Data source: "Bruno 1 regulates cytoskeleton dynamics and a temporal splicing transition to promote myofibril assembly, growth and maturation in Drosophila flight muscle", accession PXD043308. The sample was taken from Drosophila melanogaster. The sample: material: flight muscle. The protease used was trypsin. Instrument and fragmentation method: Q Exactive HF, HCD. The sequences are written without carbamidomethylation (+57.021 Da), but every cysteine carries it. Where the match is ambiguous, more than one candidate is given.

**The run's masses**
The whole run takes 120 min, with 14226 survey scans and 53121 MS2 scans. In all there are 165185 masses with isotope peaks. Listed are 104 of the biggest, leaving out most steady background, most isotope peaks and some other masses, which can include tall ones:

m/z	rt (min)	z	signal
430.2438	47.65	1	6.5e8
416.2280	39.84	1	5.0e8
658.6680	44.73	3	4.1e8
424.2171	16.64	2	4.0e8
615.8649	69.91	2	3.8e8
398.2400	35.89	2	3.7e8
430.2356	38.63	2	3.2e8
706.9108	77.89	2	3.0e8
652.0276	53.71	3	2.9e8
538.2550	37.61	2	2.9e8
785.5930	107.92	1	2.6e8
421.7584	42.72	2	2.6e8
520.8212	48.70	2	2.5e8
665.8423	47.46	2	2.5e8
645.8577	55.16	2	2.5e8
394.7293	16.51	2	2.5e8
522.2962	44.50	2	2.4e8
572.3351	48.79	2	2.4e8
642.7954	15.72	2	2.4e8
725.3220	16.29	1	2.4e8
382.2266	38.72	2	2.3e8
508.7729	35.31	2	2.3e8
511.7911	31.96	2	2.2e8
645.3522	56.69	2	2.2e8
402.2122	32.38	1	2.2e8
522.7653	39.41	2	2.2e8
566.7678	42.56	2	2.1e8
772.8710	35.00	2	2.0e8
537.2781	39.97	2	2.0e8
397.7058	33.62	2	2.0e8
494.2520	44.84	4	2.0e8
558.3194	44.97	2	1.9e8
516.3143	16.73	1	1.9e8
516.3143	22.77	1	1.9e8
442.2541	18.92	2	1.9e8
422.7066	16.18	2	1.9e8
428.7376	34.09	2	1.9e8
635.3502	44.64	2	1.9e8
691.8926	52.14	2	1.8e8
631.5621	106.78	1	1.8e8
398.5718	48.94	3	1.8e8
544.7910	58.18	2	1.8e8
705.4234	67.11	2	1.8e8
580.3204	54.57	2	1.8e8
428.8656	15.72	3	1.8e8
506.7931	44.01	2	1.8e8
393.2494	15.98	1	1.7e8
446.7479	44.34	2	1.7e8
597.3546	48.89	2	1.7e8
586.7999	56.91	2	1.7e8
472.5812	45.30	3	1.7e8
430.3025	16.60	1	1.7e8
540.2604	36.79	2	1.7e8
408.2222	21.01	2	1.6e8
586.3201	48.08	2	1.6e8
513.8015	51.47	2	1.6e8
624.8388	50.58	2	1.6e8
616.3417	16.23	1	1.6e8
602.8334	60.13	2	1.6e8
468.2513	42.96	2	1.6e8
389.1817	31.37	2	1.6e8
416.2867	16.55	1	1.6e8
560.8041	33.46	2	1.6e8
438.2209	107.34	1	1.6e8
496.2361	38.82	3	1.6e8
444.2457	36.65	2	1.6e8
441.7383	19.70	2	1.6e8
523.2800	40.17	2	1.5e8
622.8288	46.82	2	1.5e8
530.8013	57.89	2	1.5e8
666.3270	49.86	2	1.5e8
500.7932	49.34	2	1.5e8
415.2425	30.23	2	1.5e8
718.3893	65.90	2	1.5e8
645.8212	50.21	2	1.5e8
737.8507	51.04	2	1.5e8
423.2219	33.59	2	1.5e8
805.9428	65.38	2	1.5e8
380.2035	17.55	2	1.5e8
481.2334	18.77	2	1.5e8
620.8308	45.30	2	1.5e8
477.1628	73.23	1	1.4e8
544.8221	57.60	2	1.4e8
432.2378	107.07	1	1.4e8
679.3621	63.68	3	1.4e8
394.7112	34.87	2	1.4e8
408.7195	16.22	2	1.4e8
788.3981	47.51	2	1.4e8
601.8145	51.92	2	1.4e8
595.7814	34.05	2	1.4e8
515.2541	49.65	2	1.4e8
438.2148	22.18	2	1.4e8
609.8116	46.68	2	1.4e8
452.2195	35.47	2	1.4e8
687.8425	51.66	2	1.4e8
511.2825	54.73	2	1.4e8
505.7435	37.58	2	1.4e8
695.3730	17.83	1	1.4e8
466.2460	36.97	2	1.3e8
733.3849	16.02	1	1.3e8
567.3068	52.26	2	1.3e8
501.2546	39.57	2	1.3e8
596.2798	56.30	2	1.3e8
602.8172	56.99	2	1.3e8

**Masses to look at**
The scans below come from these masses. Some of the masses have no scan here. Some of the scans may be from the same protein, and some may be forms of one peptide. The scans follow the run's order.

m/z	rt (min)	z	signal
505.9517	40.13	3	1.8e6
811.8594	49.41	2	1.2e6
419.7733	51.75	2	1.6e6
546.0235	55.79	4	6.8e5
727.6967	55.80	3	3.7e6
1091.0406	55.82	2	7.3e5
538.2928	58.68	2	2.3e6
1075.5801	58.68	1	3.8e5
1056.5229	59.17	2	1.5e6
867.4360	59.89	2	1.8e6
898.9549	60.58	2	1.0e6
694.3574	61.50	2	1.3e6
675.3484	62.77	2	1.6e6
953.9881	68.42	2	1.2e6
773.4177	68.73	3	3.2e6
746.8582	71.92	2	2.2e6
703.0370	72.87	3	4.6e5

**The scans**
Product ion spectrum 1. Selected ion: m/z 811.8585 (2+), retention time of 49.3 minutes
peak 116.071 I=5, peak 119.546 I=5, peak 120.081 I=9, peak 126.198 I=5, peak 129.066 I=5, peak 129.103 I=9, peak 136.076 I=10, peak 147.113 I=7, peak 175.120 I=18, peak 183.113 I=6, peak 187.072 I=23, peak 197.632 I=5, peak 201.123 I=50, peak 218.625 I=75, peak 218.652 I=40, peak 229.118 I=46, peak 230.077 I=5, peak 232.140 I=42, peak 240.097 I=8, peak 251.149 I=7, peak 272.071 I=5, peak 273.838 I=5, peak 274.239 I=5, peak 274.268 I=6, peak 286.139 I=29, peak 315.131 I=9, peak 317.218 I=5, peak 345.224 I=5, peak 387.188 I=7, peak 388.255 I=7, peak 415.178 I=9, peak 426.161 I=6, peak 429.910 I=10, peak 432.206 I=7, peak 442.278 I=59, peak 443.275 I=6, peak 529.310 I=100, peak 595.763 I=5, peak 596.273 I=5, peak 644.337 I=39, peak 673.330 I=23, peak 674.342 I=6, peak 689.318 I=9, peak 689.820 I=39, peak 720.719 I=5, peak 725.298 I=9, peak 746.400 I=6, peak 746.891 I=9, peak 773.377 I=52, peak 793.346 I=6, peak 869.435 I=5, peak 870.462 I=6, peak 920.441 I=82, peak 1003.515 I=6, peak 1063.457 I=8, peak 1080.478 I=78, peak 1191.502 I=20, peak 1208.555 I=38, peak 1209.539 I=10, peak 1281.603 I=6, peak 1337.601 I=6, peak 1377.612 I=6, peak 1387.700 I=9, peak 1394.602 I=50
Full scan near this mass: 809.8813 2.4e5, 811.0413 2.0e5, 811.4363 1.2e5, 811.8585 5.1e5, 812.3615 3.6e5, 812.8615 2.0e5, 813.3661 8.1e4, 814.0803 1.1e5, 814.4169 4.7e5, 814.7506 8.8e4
Sequences that fit:
#1 VEGEQCFEDSPIGR: 99%
Fragment matches: y1 at 175.120 | y2 at 232.140 | y3 at 345.224 | y4 at 442.278 | y5 at 529.310 | y6 at 644.337 | y7 at 773.377 | y8 at 920.441 | y9 at 1080.478 | y12 at 1394.602 | b2 at 229.118 | b3 at 286.139 | b4 at 415.178 | y9-17 at 1063.457 | y10-17 at 1191.502 | y10-18(2+) at 595.763 | a2 at 201.123 | a4 at 387.188 | int. EG at 187.072 | int. GEQ at 315.131 | imm(F) at 120.081

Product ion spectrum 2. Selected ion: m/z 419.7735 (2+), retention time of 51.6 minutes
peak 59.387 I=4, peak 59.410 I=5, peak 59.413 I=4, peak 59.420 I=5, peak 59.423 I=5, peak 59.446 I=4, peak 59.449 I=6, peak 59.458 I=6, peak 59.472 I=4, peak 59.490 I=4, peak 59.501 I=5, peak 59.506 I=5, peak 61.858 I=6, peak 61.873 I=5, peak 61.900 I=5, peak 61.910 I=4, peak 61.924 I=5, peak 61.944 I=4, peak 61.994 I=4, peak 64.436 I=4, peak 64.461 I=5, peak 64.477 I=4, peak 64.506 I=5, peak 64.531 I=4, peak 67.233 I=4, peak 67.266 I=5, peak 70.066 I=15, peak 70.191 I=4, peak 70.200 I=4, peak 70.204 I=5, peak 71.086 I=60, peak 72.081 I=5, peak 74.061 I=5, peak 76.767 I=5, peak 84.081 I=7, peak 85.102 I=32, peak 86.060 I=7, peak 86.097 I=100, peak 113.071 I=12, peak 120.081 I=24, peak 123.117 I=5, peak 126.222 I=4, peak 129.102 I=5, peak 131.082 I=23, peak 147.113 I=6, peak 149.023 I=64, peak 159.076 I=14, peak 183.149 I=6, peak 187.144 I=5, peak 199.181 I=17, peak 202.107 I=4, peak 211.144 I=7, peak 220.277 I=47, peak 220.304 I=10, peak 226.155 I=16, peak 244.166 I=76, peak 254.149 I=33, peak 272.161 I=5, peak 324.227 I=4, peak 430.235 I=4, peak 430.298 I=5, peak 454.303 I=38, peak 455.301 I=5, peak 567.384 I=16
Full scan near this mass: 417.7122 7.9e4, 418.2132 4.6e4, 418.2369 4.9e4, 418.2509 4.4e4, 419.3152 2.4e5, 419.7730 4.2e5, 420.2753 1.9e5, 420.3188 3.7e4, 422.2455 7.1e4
Sequences that fit:
#1 GTIIPLPK: 98%
Fragment matches: y1 at 147.113 | y2 at 244.166 | y4 at 454.303 | y5 at 567.384 | b2 at 159.076 | b3 at 272.161 | y1-18 at 129.102 | y2-18 at 226.155 | b3-18 at 254.149 | a2 at 131.082 | int. IIP at 324.227 | imm(P) at 70.066 | imm(T) at 74.061 | imm(K-17) at 84.081 | imm(L/I) at 86.097

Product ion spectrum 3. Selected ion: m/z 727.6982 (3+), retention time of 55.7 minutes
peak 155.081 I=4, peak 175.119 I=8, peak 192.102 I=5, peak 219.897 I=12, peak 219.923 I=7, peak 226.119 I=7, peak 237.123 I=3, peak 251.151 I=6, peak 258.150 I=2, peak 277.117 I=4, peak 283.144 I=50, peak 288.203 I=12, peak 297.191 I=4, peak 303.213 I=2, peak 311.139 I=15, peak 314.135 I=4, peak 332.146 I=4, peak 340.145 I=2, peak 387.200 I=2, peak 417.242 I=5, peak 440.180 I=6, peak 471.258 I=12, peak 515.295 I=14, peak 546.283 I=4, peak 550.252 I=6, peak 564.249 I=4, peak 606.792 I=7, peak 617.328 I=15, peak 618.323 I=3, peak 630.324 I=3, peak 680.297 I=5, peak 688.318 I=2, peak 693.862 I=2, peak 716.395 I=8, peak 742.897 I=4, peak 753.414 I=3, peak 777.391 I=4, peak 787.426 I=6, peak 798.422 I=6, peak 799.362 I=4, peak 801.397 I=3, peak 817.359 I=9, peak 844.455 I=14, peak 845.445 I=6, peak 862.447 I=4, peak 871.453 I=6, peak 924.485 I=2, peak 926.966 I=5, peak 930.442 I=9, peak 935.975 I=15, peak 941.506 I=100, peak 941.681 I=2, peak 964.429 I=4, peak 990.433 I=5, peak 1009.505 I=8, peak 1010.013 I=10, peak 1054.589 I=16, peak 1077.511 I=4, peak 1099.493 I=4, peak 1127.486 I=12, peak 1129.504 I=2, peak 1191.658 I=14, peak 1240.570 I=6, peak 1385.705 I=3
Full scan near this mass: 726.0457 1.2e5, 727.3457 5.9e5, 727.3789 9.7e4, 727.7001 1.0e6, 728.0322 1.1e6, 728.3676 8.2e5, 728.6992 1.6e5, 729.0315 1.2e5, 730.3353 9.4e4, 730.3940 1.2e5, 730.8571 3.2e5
Sequences that fit:
#1 YFEEQVGHHLPGAVAEELR: 99%
Fragment matches: y1 at 175.119 | y2 at 288.203 | y3 at 417.242 | y4 at 546.283 | y5 at 617.328 | y6 at 716.395 | y7 at 787.426 | y8 at 844.455 | y9 at 941.506 | y9(2+) at 471.258 | y10 at 1054.589 | y11 at 1191.658 | y13 at 1385.705 | y14(2+) at 742.897 | y16(2+) at 871.453 | y17(2+) at 935.975 | y18(2+) at 1009.505 | b2 at 311.139 | b3 at 440.180 | b8 at 990.433 | b9 at 1127.486 | b9(2+) at 564.249 | b10 at 1240.570 | y9-17 at 924.485 | y15-17(2+) at 798.422 | y16-18(2+) at 862.447 | y17-18(2+) at 926.966 | a2 at 283.144 | a9 at 1099.493 | int. PG at 155.081 | int. PGA at 226.119 | int. HL at 251.151 | int. FE at 277.117 | int. GHH at 332.146 | y18(2+)+i at 1010.013

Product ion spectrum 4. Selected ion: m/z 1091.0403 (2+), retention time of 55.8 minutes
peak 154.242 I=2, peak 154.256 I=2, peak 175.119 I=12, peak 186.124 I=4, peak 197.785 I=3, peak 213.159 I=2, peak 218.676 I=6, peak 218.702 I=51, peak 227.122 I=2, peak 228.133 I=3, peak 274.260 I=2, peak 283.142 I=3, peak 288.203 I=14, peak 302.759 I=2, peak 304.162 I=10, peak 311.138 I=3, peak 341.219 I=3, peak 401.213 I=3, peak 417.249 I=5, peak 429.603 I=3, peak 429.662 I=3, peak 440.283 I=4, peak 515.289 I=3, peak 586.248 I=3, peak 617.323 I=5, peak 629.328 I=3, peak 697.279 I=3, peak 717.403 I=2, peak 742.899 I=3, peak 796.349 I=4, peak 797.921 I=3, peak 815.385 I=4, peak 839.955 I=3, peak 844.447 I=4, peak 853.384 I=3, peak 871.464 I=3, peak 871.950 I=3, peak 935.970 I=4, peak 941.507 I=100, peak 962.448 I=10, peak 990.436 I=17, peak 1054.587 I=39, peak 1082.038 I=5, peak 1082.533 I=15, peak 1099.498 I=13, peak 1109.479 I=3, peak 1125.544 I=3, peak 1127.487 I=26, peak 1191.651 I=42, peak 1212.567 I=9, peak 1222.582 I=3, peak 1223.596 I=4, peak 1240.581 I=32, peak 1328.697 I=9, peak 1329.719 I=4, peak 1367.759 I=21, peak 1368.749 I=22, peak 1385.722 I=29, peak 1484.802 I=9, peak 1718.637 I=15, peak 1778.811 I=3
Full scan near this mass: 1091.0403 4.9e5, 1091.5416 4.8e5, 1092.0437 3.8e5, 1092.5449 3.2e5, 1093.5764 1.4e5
Same neutral mass as scan 3, in a different charge state and at about the same time. Recurring here: scan 3's y8, y9, y10, y11, y13, y14(2+), y16(2+) and y17(2+).
Sequences that fit:
#1 YFEEQVGHHLPGAVAEELR: 99%
Fragment matches: y1 at 175.119 | y2 at 288.203 | y3 at 417.249 | y5 at 617.323 | y8 at 844.447 | y9 at 941.507 | y10 at 1054.587 | y11 at 1191.651 | y12 at 1328.697 | y13 at 1385.722 | y14 at 1484.802 | y14(2+) at 742.899 | y16(2+) at 871.464 | y17(2+) at 935.970 | b2 at 311.138 | b5 at 697.279 | b6 at 796.349 | b7 at 853.384 | b8 at 990.436 | b9 at 1127.487 | b10 at 1240.581 | y15-18(2+) at 797.921 | b9-18 at 1109.479 | b10-18 at 1222.582 | a2 at 283.142 | a9 at 1099.498 | prec-18(2+) at 1082.038 | prec-17(2+) at 1082.533 | int. QV at 228.133 | b10-18+i at 1223.596

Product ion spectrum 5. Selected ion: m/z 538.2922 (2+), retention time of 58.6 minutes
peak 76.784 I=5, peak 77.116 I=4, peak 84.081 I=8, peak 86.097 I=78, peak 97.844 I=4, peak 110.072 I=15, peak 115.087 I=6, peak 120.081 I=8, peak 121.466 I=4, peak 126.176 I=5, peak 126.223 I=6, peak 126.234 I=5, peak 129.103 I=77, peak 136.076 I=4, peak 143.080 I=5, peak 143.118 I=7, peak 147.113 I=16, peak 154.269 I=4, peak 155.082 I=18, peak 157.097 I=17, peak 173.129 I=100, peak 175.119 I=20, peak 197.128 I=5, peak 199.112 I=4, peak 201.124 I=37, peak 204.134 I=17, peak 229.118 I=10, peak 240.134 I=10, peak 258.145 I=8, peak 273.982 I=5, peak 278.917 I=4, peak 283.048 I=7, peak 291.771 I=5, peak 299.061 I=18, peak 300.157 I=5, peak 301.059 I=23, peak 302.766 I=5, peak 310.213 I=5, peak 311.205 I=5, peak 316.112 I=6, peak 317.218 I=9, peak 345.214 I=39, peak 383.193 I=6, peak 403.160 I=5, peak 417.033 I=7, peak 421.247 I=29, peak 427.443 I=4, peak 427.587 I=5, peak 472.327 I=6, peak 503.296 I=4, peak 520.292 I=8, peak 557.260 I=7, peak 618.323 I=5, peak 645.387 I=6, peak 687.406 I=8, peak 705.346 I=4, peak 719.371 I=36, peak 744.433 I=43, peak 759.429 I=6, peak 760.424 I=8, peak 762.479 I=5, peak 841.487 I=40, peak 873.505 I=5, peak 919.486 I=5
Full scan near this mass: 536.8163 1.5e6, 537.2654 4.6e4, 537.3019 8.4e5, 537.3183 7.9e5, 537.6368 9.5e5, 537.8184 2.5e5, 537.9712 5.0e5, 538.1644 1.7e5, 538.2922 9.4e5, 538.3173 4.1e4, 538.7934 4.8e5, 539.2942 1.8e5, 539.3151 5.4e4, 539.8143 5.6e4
Sequences that fit:
#1 GVTVTDWLGK: 99%
Fragment matches: y1 at 147.113 | y2 at 204.134 | y3 at 317.218 | y4 at 503.296 | y5 at 618.323 | y6 at 719.371 | y8 at 919.486 | b2 at 157.097 | b3 at 258.145 | b3-18 at 240.134 | a2 at 129.103 | int. TDW at 403.160 | imm(K-17) at 84.081 | imm(L/I) at 86.097

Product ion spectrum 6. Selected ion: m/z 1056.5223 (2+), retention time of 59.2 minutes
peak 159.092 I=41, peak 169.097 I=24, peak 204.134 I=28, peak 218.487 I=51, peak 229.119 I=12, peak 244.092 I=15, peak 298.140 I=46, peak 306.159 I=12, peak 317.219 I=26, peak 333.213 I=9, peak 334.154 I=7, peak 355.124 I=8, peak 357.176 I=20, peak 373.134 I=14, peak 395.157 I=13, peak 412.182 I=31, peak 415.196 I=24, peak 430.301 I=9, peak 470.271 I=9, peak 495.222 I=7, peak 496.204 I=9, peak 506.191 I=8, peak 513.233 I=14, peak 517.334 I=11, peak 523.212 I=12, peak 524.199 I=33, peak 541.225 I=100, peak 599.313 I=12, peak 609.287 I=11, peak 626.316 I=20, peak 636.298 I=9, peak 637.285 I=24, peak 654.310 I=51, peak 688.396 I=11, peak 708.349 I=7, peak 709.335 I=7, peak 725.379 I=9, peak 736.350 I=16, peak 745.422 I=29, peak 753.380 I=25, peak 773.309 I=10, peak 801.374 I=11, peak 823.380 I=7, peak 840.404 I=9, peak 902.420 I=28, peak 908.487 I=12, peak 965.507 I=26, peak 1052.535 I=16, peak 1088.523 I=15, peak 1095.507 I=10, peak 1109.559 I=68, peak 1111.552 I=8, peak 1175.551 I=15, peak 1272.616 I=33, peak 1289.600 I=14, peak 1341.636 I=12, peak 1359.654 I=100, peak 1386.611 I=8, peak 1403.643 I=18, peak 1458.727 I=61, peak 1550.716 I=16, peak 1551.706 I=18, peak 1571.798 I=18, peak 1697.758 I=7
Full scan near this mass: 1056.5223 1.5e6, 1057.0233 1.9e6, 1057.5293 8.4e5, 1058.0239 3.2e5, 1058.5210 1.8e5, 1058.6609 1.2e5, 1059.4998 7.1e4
Sequences that fit:
#1 PAENEIVSYGSGYGGNSLLGK: 99%
Fragment matches: y2 at 204.134 | y3 at 317.219 | y4 at 430.301 | y5 at 517.334 | y7 at 688.396 | y8 at 745.422 | y9 at 908.487 | y10 at 965.507 | y11 at 1052.535 | y12 at 1109.559 | y13 at 1272.616 | y14 at 1359.654 | y15 at 1458.727 | y16 at 1571.798 | b2 at 169.097 | b3 at 298.140 | b4 at 412.182 | b5 at 541.225 | b6 at 654.310 | b7 at 753.380 | b8 at 840.404 | y14-18 at 1341.636 | b4-17 at 395.157 | b5-18 at 523.212 | b5-17 at 524.199 | b6-18 at 636.298 | b6-17 at 637.285 | b7-17 at 736.350 | b8-17 at 823.380 | a5 at 513.233 | a6 at 626.316 | a7 at 725.379 | int. EN at 244.092 | int. ENE-18 at 355.124 | int. NEI at 357.176 | int. ENE at 373.134

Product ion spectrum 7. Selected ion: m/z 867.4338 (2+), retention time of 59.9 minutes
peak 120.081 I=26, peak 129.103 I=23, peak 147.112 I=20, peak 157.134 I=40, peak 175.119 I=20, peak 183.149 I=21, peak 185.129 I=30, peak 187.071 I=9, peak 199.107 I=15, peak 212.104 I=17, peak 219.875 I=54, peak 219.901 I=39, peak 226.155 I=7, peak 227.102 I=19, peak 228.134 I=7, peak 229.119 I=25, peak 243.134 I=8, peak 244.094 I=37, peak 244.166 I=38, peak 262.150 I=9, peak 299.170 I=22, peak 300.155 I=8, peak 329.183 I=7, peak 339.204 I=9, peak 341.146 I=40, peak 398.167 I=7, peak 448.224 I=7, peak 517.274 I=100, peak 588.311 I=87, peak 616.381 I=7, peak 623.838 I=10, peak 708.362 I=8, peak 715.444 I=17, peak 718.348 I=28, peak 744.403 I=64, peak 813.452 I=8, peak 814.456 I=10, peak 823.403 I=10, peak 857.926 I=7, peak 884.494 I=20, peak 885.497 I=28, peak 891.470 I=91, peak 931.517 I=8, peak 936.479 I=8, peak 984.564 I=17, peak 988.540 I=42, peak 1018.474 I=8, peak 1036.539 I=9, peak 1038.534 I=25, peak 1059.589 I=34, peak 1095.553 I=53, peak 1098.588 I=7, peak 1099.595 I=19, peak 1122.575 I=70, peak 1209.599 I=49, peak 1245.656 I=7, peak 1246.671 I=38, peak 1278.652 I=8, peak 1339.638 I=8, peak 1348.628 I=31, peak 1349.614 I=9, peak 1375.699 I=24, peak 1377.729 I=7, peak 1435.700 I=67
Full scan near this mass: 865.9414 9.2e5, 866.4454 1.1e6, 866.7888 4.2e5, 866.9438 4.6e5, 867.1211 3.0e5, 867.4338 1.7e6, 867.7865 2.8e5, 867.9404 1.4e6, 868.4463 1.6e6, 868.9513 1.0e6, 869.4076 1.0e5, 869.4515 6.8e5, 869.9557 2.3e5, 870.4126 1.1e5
Sequences that fit:
#1 AINPENGFFGVAPGTSR: 99%
Fragment matches: y1 at 175.119 | y2 at 262.150 | y5 at 517.274 | y6 at 588.311 | y8 at 744.403 | y9 at 891.470 | y10 at 1038.534 | y11 at 1095.553 | y12 at 1209.599 | y14 at 1435.700 | y14(2+) at 718.348 | b2 at 185.129 | b3 at 299.170 | y16-17(2+) at 823.403 | a2 at 157.134 | int. PE-28 at 199.107 | int. NP at 212.104 | int. PE at 227.102 | int. IN at 228.134 | int. NPE at 341.146 | int. PENG at 398.167 | imm(F) at 120.081
Probable second peptide in the scan: DAGLEFDVAHTSVLTR (2+, m/z 865.94): b2 at 187.071 | b3 at 244.094 | y7 at 813.452 | y8 at 884.494 | y10 at 1098.588 | y11 at 1245.656

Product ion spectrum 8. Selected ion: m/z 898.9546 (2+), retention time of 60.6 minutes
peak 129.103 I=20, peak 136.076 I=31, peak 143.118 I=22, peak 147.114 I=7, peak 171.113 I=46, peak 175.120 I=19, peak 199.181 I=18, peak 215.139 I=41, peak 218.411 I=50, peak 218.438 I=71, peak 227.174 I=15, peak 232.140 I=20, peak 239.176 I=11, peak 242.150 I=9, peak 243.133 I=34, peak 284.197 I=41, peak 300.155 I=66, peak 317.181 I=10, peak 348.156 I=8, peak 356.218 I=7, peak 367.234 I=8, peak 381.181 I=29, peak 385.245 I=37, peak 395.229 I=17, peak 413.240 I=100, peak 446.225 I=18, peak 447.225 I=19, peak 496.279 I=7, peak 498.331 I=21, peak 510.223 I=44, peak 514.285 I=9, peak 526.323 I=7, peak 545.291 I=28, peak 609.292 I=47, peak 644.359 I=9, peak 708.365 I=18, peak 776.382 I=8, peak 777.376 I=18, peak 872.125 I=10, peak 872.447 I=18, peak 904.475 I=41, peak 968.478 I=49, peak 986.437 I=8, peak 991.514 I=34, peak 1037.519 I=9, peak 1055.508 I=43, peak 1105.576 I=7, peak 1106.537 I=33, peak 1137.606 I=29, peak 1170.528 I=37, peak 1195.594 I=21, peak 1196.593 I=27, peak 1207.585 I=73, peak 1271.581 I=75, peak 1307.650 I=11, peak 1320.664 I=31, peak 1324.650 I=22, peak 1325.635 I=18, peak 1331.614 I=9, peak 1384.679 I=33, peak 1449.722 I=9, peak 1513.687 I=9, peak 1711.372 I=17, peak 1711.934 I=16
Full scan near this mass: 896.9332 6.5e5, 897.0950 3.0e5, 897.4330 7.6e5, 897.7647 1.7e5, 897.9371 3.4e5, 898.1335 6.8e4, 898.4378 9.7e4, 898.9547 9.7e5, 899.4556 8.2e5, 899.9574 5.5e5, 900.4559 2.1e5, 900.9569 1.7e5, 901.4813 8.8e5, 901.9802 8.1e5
Sequences that fit:
#1 IGIEITDSPYVVESM(+15.99)K: 99%
Fragment matches: y1 at 147.114 | y3 at 381.181 | y4 at 510.223 | y5 at 609.292 | y6 at 708.365 | y8 at 968.478 | y9 at 1055.508 | y10 at 1170.528 | y11 at 1271.581 | y12 at 1384.679 | b2 at 171.113 | b3 at 284.197 | b4 at 413.240 | b5 at 526.323 | y1-18 at 129.103 | y3-64 at 317.181 | y4-64 at 446.225 | y5-64 at 545.291 | y6-64 at 644.359 | y8-64 at 904.475 | y9-64 at 991.514 | y10-64 at 1106.537 | y11-64 at 1207.585 | y12-64 at 1320.664 | b4-18 at 395.229 | a2 at 143.118 | a4 at 385.245 | a5 at 498.331 | int. GIE at 300.155 | int. SPY at 348.156 | int. IEI at 356.218 | int. SPYV at 447.225 | imm(Y) at 136.076

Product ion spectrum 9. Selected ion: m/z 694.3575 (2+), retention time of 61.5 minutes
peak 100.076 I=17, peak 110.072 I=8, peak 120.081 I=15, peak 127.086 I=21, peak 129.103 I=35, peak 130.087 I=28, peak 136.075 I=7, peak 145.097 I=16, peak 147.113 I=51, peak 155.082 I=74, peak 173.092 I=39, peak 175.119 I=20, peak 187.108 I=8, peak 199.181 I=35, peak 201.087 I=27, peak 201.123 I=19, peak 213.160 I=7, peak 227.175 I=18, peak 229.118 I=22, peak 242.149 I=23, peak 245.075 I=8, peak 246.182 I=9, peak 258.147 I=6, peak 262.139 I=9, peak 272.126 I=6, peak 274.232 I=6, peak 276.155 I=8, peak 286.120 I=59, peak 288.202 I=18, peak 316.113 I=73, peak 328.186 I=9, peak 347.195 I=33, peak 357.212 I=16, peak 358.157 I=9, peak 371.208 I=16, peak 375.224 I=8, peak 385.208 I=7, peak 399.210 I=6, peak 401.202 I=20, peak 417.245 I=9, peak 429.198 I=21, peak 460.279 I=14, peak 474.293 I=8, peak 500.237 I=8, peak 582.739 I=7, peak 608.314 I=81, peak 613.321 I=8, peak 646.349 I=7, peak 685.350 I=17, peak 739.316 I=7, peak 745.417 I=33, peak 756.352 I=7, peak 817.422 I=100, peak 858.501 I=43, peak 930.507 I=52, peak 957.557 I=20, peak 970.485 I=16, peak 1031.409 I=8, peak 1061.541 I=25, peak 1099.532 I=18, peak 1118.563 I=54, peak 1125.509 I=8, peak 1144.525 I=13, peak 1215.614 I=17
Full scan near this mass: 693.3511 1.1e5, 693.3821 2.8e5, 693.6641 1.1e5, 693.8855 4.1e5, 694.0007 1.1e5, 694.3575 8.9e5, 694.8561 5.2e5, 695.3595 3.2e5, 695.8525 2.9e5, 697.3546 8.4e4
Sequences that fit:
#1 ATPGMLGNWIAEK: 99%
Fragment matches: y1 at 147.113 | y2 at 276.155 | y3 at 347.195 | y4 at 460.279 | y5 at 646.349 | y7 at 817.422 | y8 at 930.507 | y9 at 1061.541 | y10 at 1118.563 | y11 at 1215.614 | y11(2+) at 608.314 | b2 at 173.092 | y1-18 at 129.103 | y1-17 at 130.087 | y2-18 at 258.147 | b2-18 at 155.082 | a2 at 145.097 | a3 at 242.149 | prec-18(2+) at 685.350 | int. PGM at 286.120 | int. WIA at 371.208 | int. PGML at 399.210
Probable second peptide in the scan: AEDLVLGDVVEVK (2+, m/z 693.38): b2 at 201.087 | y2 at 246.182 | b3 at 316.113 | y3 at 375.224 | b4 at 429.198 | y4 at 474.293 | y9 at 957.557

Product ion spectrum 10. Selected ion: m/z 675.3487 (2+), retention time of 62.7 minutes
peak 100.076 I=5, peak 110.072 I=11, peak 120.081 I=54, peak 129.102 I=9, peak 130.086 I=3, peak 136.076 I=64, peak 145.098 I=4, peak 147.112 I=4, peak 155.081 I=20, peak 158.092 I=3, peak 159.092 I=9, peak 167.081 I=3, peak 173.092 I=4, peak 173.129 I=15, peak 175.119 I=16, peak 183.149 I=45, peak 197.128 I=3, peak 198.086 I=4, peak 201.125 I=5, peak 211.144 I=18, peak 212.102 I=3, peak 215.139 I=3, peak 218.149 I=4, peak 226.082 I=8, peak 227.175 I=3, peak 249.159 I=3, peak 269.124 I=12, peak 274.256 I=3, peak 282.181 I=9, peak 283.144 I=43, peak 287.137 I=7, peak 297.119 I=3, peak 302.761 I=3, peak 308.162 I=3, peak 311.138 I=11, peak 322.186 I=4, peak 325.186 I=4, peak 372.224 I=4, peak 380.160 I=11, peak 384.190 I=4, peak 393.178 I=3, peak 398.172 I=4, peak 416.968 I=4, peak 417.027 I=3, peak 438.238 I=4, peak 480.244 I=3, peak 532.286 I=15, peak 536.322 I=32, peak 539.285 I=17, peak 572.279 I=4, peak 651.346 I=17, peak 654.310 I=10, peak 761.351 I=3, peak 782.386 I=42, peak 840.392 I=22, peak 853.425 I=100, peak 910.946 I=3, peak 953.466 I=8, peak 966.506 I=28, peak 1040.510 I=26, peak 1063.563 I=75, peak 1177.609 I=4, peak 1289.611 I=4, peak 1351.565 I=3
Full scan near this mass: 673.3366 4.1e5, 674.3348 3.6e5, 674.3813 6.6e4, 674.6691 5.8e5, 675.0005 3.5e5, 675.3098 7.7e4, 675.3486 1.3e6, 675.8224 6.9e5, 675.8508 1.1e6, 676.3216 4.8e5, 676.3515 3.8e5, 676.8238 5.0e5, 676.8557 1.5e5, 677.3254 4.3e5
Sequences that fit:
#1 ATNPIAMDTIFR: 99%
Fragment matches: y1 at 175.119 | y2 at 322.186 | y4 at 536.322 | y5 at 651.346 | y6 at 782.386 | y7 at 853.425 | y8 at 966.506 | y9 at 1063.563 | y9(2+) at 532.286 | y10 at 1177.609 | b2 at 173.092 | b3 at 287.137 | b4 at 384.190 | y1-17 at 158.092 | b2-18 at 155.081 | b3-18 at 269.124 | b5-17 at 480.244 | a2 at 145.098 | int. PI-28 at 183.149 | int. TI-18 at 197.128 | int. PI at 211.144 | int. NP at 212.102 | int. TI at 215.139 | int. PIA at 282.181 | int. NPI at 325.186 | imm(F) at 120.081

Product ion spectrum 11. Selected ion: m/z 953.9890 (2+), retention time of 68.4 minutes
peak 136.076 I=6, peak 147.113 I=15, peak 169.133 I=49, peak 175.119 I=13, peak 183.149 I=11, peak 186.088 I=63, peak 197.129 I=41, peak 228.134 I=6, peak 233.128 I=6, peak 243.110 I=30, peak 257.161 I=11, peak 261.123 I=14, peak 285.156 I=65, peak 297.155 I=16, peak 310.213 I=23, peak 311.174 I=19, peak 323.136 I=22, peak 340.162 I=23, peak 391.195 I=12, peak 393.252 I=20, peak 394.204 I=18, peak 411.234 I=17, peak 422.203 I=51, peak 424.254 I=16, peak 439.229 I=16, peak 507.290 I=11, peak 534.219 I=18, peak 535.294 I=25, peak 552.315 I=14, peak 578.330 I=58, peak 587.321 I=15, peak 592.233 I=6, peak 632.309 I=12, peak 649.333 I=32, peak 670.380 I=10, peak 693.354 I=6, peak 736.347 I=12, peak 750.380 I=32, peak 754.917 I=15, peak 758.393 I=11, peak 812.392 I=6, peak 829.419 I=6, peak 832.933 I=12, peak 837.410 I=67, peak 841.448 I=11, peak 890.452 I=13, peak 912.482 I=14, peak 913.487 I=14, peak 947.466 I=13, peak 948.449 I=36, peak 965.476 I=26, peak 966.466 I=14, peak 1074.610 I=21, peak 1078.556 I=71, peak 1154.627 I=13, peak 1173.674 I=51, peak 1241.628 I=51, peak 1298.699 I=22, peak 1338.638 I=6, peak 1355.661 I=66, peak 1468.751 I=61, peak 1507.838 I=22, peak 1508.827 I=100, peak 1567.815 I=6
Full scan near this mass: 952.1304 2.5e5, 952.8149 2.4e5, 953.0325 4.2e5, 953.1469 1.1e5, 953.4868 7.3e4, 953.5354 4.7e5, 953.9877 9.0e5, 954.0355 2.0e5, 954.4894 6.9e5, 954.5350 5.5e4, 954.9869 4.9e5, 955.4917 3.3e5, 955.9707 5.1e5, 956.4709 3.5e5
Sequences that fit:
#1 AGNPVLNYLQSGDGQFVK: 99%
Fragment matches: y1 at 147.113 | y3 at 393.252 | y5 at 578.330 | y6 at 693.354 | y7 at 750.380 | y8 at 837.410 | y9 at 965.476 | y10 at 1078.556 | y11 at 1241.628 | y12 at 1355.661 | y13 at 1468.751 | y14 at 1567.815 | y15(2+) at 832.933 | b3 at 243.110 | b4 at 340.162 | b5 at 439.229 | b6 at 552.315 | b8 at 829.419 | y9-18 at 947.466 | y9-17 at 948.449 | y12-17 at 1338.638 | b4-17 at 323.136 | b5-17 at 422.203 | b6-17 at 535.294 | b7-17 at 649.333 | b8-17 at 812.392 | a5 at 411.234 | int. PV-28 at 169.133 | int. GQ at 186.088 | int. PV at 197.129 | int. LN at 228.134 | int. PVL at 310.213 | int. NPV at 311.174 | int. NPVL at 424.254 | int. PVLNY at 587.321 | imm(Y) at 136.076

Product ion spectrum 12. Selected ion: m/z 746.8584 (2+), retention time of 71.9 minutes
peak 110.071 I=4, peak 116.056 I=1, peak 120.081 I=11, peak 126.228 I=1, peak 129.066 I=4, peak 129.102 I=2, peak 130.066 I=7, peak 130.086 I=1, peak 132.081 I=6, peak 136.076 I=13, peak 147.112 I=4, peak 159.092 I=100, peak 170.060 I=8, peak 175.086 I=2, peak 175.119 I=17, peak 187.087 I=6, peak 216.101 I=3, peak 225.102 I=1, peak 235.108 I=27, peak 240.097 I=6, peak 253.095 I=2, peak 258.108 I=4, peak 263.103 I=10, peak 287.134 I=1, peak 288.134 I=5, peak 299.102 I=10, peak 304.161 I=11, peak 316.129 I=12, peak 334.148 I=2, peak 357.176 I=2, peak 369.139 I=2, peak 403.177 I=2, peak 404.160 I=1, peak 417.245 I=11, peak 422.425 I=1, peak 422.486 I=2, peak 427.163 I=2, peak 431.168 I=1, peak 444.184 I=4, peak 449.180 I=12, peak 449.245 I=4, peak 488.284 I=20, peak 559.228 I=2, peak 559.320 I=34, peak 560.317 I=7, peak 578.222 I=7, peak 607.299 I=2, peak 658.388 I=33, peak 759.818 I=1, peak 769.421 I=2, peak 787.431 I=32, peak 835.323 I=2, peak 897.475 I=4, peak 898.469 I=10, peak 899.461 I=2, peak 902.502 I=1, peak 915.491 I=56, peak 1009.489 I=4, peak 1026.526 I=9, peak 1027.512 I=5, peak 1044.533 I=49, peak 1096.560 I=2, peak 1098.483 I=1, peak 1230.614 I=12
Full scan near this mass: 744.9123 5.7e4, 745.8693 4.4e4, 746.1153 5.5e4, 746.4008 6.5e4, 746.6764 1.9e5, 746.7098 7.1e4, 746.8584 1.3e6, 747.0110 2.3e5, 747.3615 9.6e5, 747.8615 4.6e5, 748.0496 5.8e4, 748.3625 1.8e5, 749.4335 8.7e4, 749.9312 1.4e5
Sequences that fit:
#1 DFWEQEVAAIER: 99%
Fragment matches: y1 at 175.119 | y2 at 304.161 | y3 at 417.245 | y4 at 488.284 | y5 at 559.320 | y6 at 658.388 | y7 at 787.431 | y8 at 915.491 | y9 at 1044.533 | y10 at 1230.614 | b2 at 263.103 | b3 at 449.180 | b4 at 578.222 | b6 at 835.323 | y2-17 at 287.134 | y7-18 at 769.421 | y8-18 at 897.475 | y8-17 at 898.469 | y8-18(2+) at 449.245 | y9-18 at 1026.526 | y9-17 at 1027.512 | y10-17(2+) at 607.299 | b3-18 at 431.168 | a2 at 235.108 | int. EQ-18 at 240.097 | int. EQ at 258.108 | int. WE-28 at 288.134 | int. WE at 316.129 | int. QEV at 357.176 | int. WEQ at 444.184 | imm(F) at 120.081 | imm(W) at 159.092

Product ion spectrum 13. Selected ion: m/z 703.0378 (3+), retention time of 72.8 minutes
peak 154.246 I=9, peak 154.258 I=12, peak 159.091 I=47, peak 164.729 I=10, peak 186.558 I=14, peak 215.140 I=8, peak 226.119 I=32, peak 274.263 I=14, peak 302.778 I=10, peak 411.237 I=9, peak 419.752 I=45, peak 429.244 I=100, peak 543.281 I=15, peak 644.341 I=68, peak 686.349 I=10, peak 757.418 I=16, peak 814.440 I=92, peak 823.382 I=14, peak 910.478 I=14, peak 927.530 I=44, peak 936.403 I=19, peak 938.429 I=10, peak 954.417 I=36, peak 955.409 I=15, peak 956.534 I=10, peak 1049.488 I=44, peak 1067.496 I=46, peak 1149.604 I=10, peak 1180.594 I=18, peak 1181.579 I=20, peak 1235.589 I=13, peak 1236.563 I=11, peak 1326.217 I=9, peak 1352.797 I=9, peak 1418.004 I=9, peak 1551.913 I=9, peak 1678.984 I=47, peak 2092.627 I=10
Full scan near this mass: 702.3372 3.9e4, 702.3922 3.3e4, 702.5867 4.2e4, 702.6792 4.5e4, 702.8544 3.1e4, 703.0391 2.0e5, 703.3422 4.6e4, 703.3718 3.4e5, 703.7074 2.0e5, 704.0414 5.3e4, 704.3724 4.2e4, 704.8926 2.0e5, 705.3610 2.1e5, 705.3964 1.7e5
Sequences that fit:
#1 EGWLAEHMLILGITNPQGK: 99%
Fragment matches: y4 at 429.244 | y5 at 543.281 | y6 at 644.341 | y7 at 757.418 | y8 at 814.440 | y9 at 927.530 | b7 at 823.382 | b8 at 954.417 | b9 at 1067.496 | b10 at 1180.594 | y4-18 at 411.237 | b8-18 at 936.403 | b9-18 at 1049.488 | int. IT at 215.140 | int. PQ at 226.119 | imm(W) at 159.091

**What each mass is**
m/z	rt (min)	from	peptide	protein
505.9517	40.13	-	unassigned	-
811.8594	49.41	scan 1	VEGEQCFEDSPIGR	Pepck2
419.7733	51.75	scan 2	GTIIPLPK	Pepck2
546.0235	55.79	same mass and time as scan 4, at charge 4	YFEEQVGHHLPGAVAEELR	Pepck2
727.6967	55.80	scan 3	YFEEQVGHHLPGAVAEELR	Pepck2
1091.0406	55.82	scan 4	YFEEQVGHHLPGAVAEELR	Pepck2
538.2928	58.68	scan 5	GVTVTDWLGK	Pepck2
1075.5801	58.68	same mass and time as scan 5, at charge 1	GVTVTDWLGK	Pepck2
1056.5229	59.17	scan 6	PAENEIVSYGSGYGGNSLLGK	Pepck2
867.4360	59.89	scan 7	AINPENGFFGVAPGTSR	Pepck2
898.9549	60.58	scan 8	IGIEITDSPYVVESM(+15.99)K	Pepck2
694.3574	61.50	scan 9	ATPGMLGNWIAEK	Pepck2
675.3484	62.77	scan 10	ATNPIAMDTIFR	Pepck2
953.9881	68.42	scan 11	AGNPVLNYLQSGDGQFVK	Pepck2
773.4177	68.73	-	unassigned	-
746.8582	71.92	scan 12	DFWEQEVAAIER	Pepck2
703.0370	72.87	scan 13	EGWLAEHMLILGITNPQGK	Pepck2

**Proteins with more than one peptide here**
- Scans 1, 2, 3, 4, 5, 6, 7, 8, 9, 10, 11, 12 and 13: 12 peptides of Phosphoenolpyruvate carboxykinase [GTP] (Pepck2, Q7JXB5). These scans cover residues 80-87, 125-137, 173-188, 193-210, 241-261, 276-294, 343-371, 398-407, 560-573 and 599-629 of its 638 residues.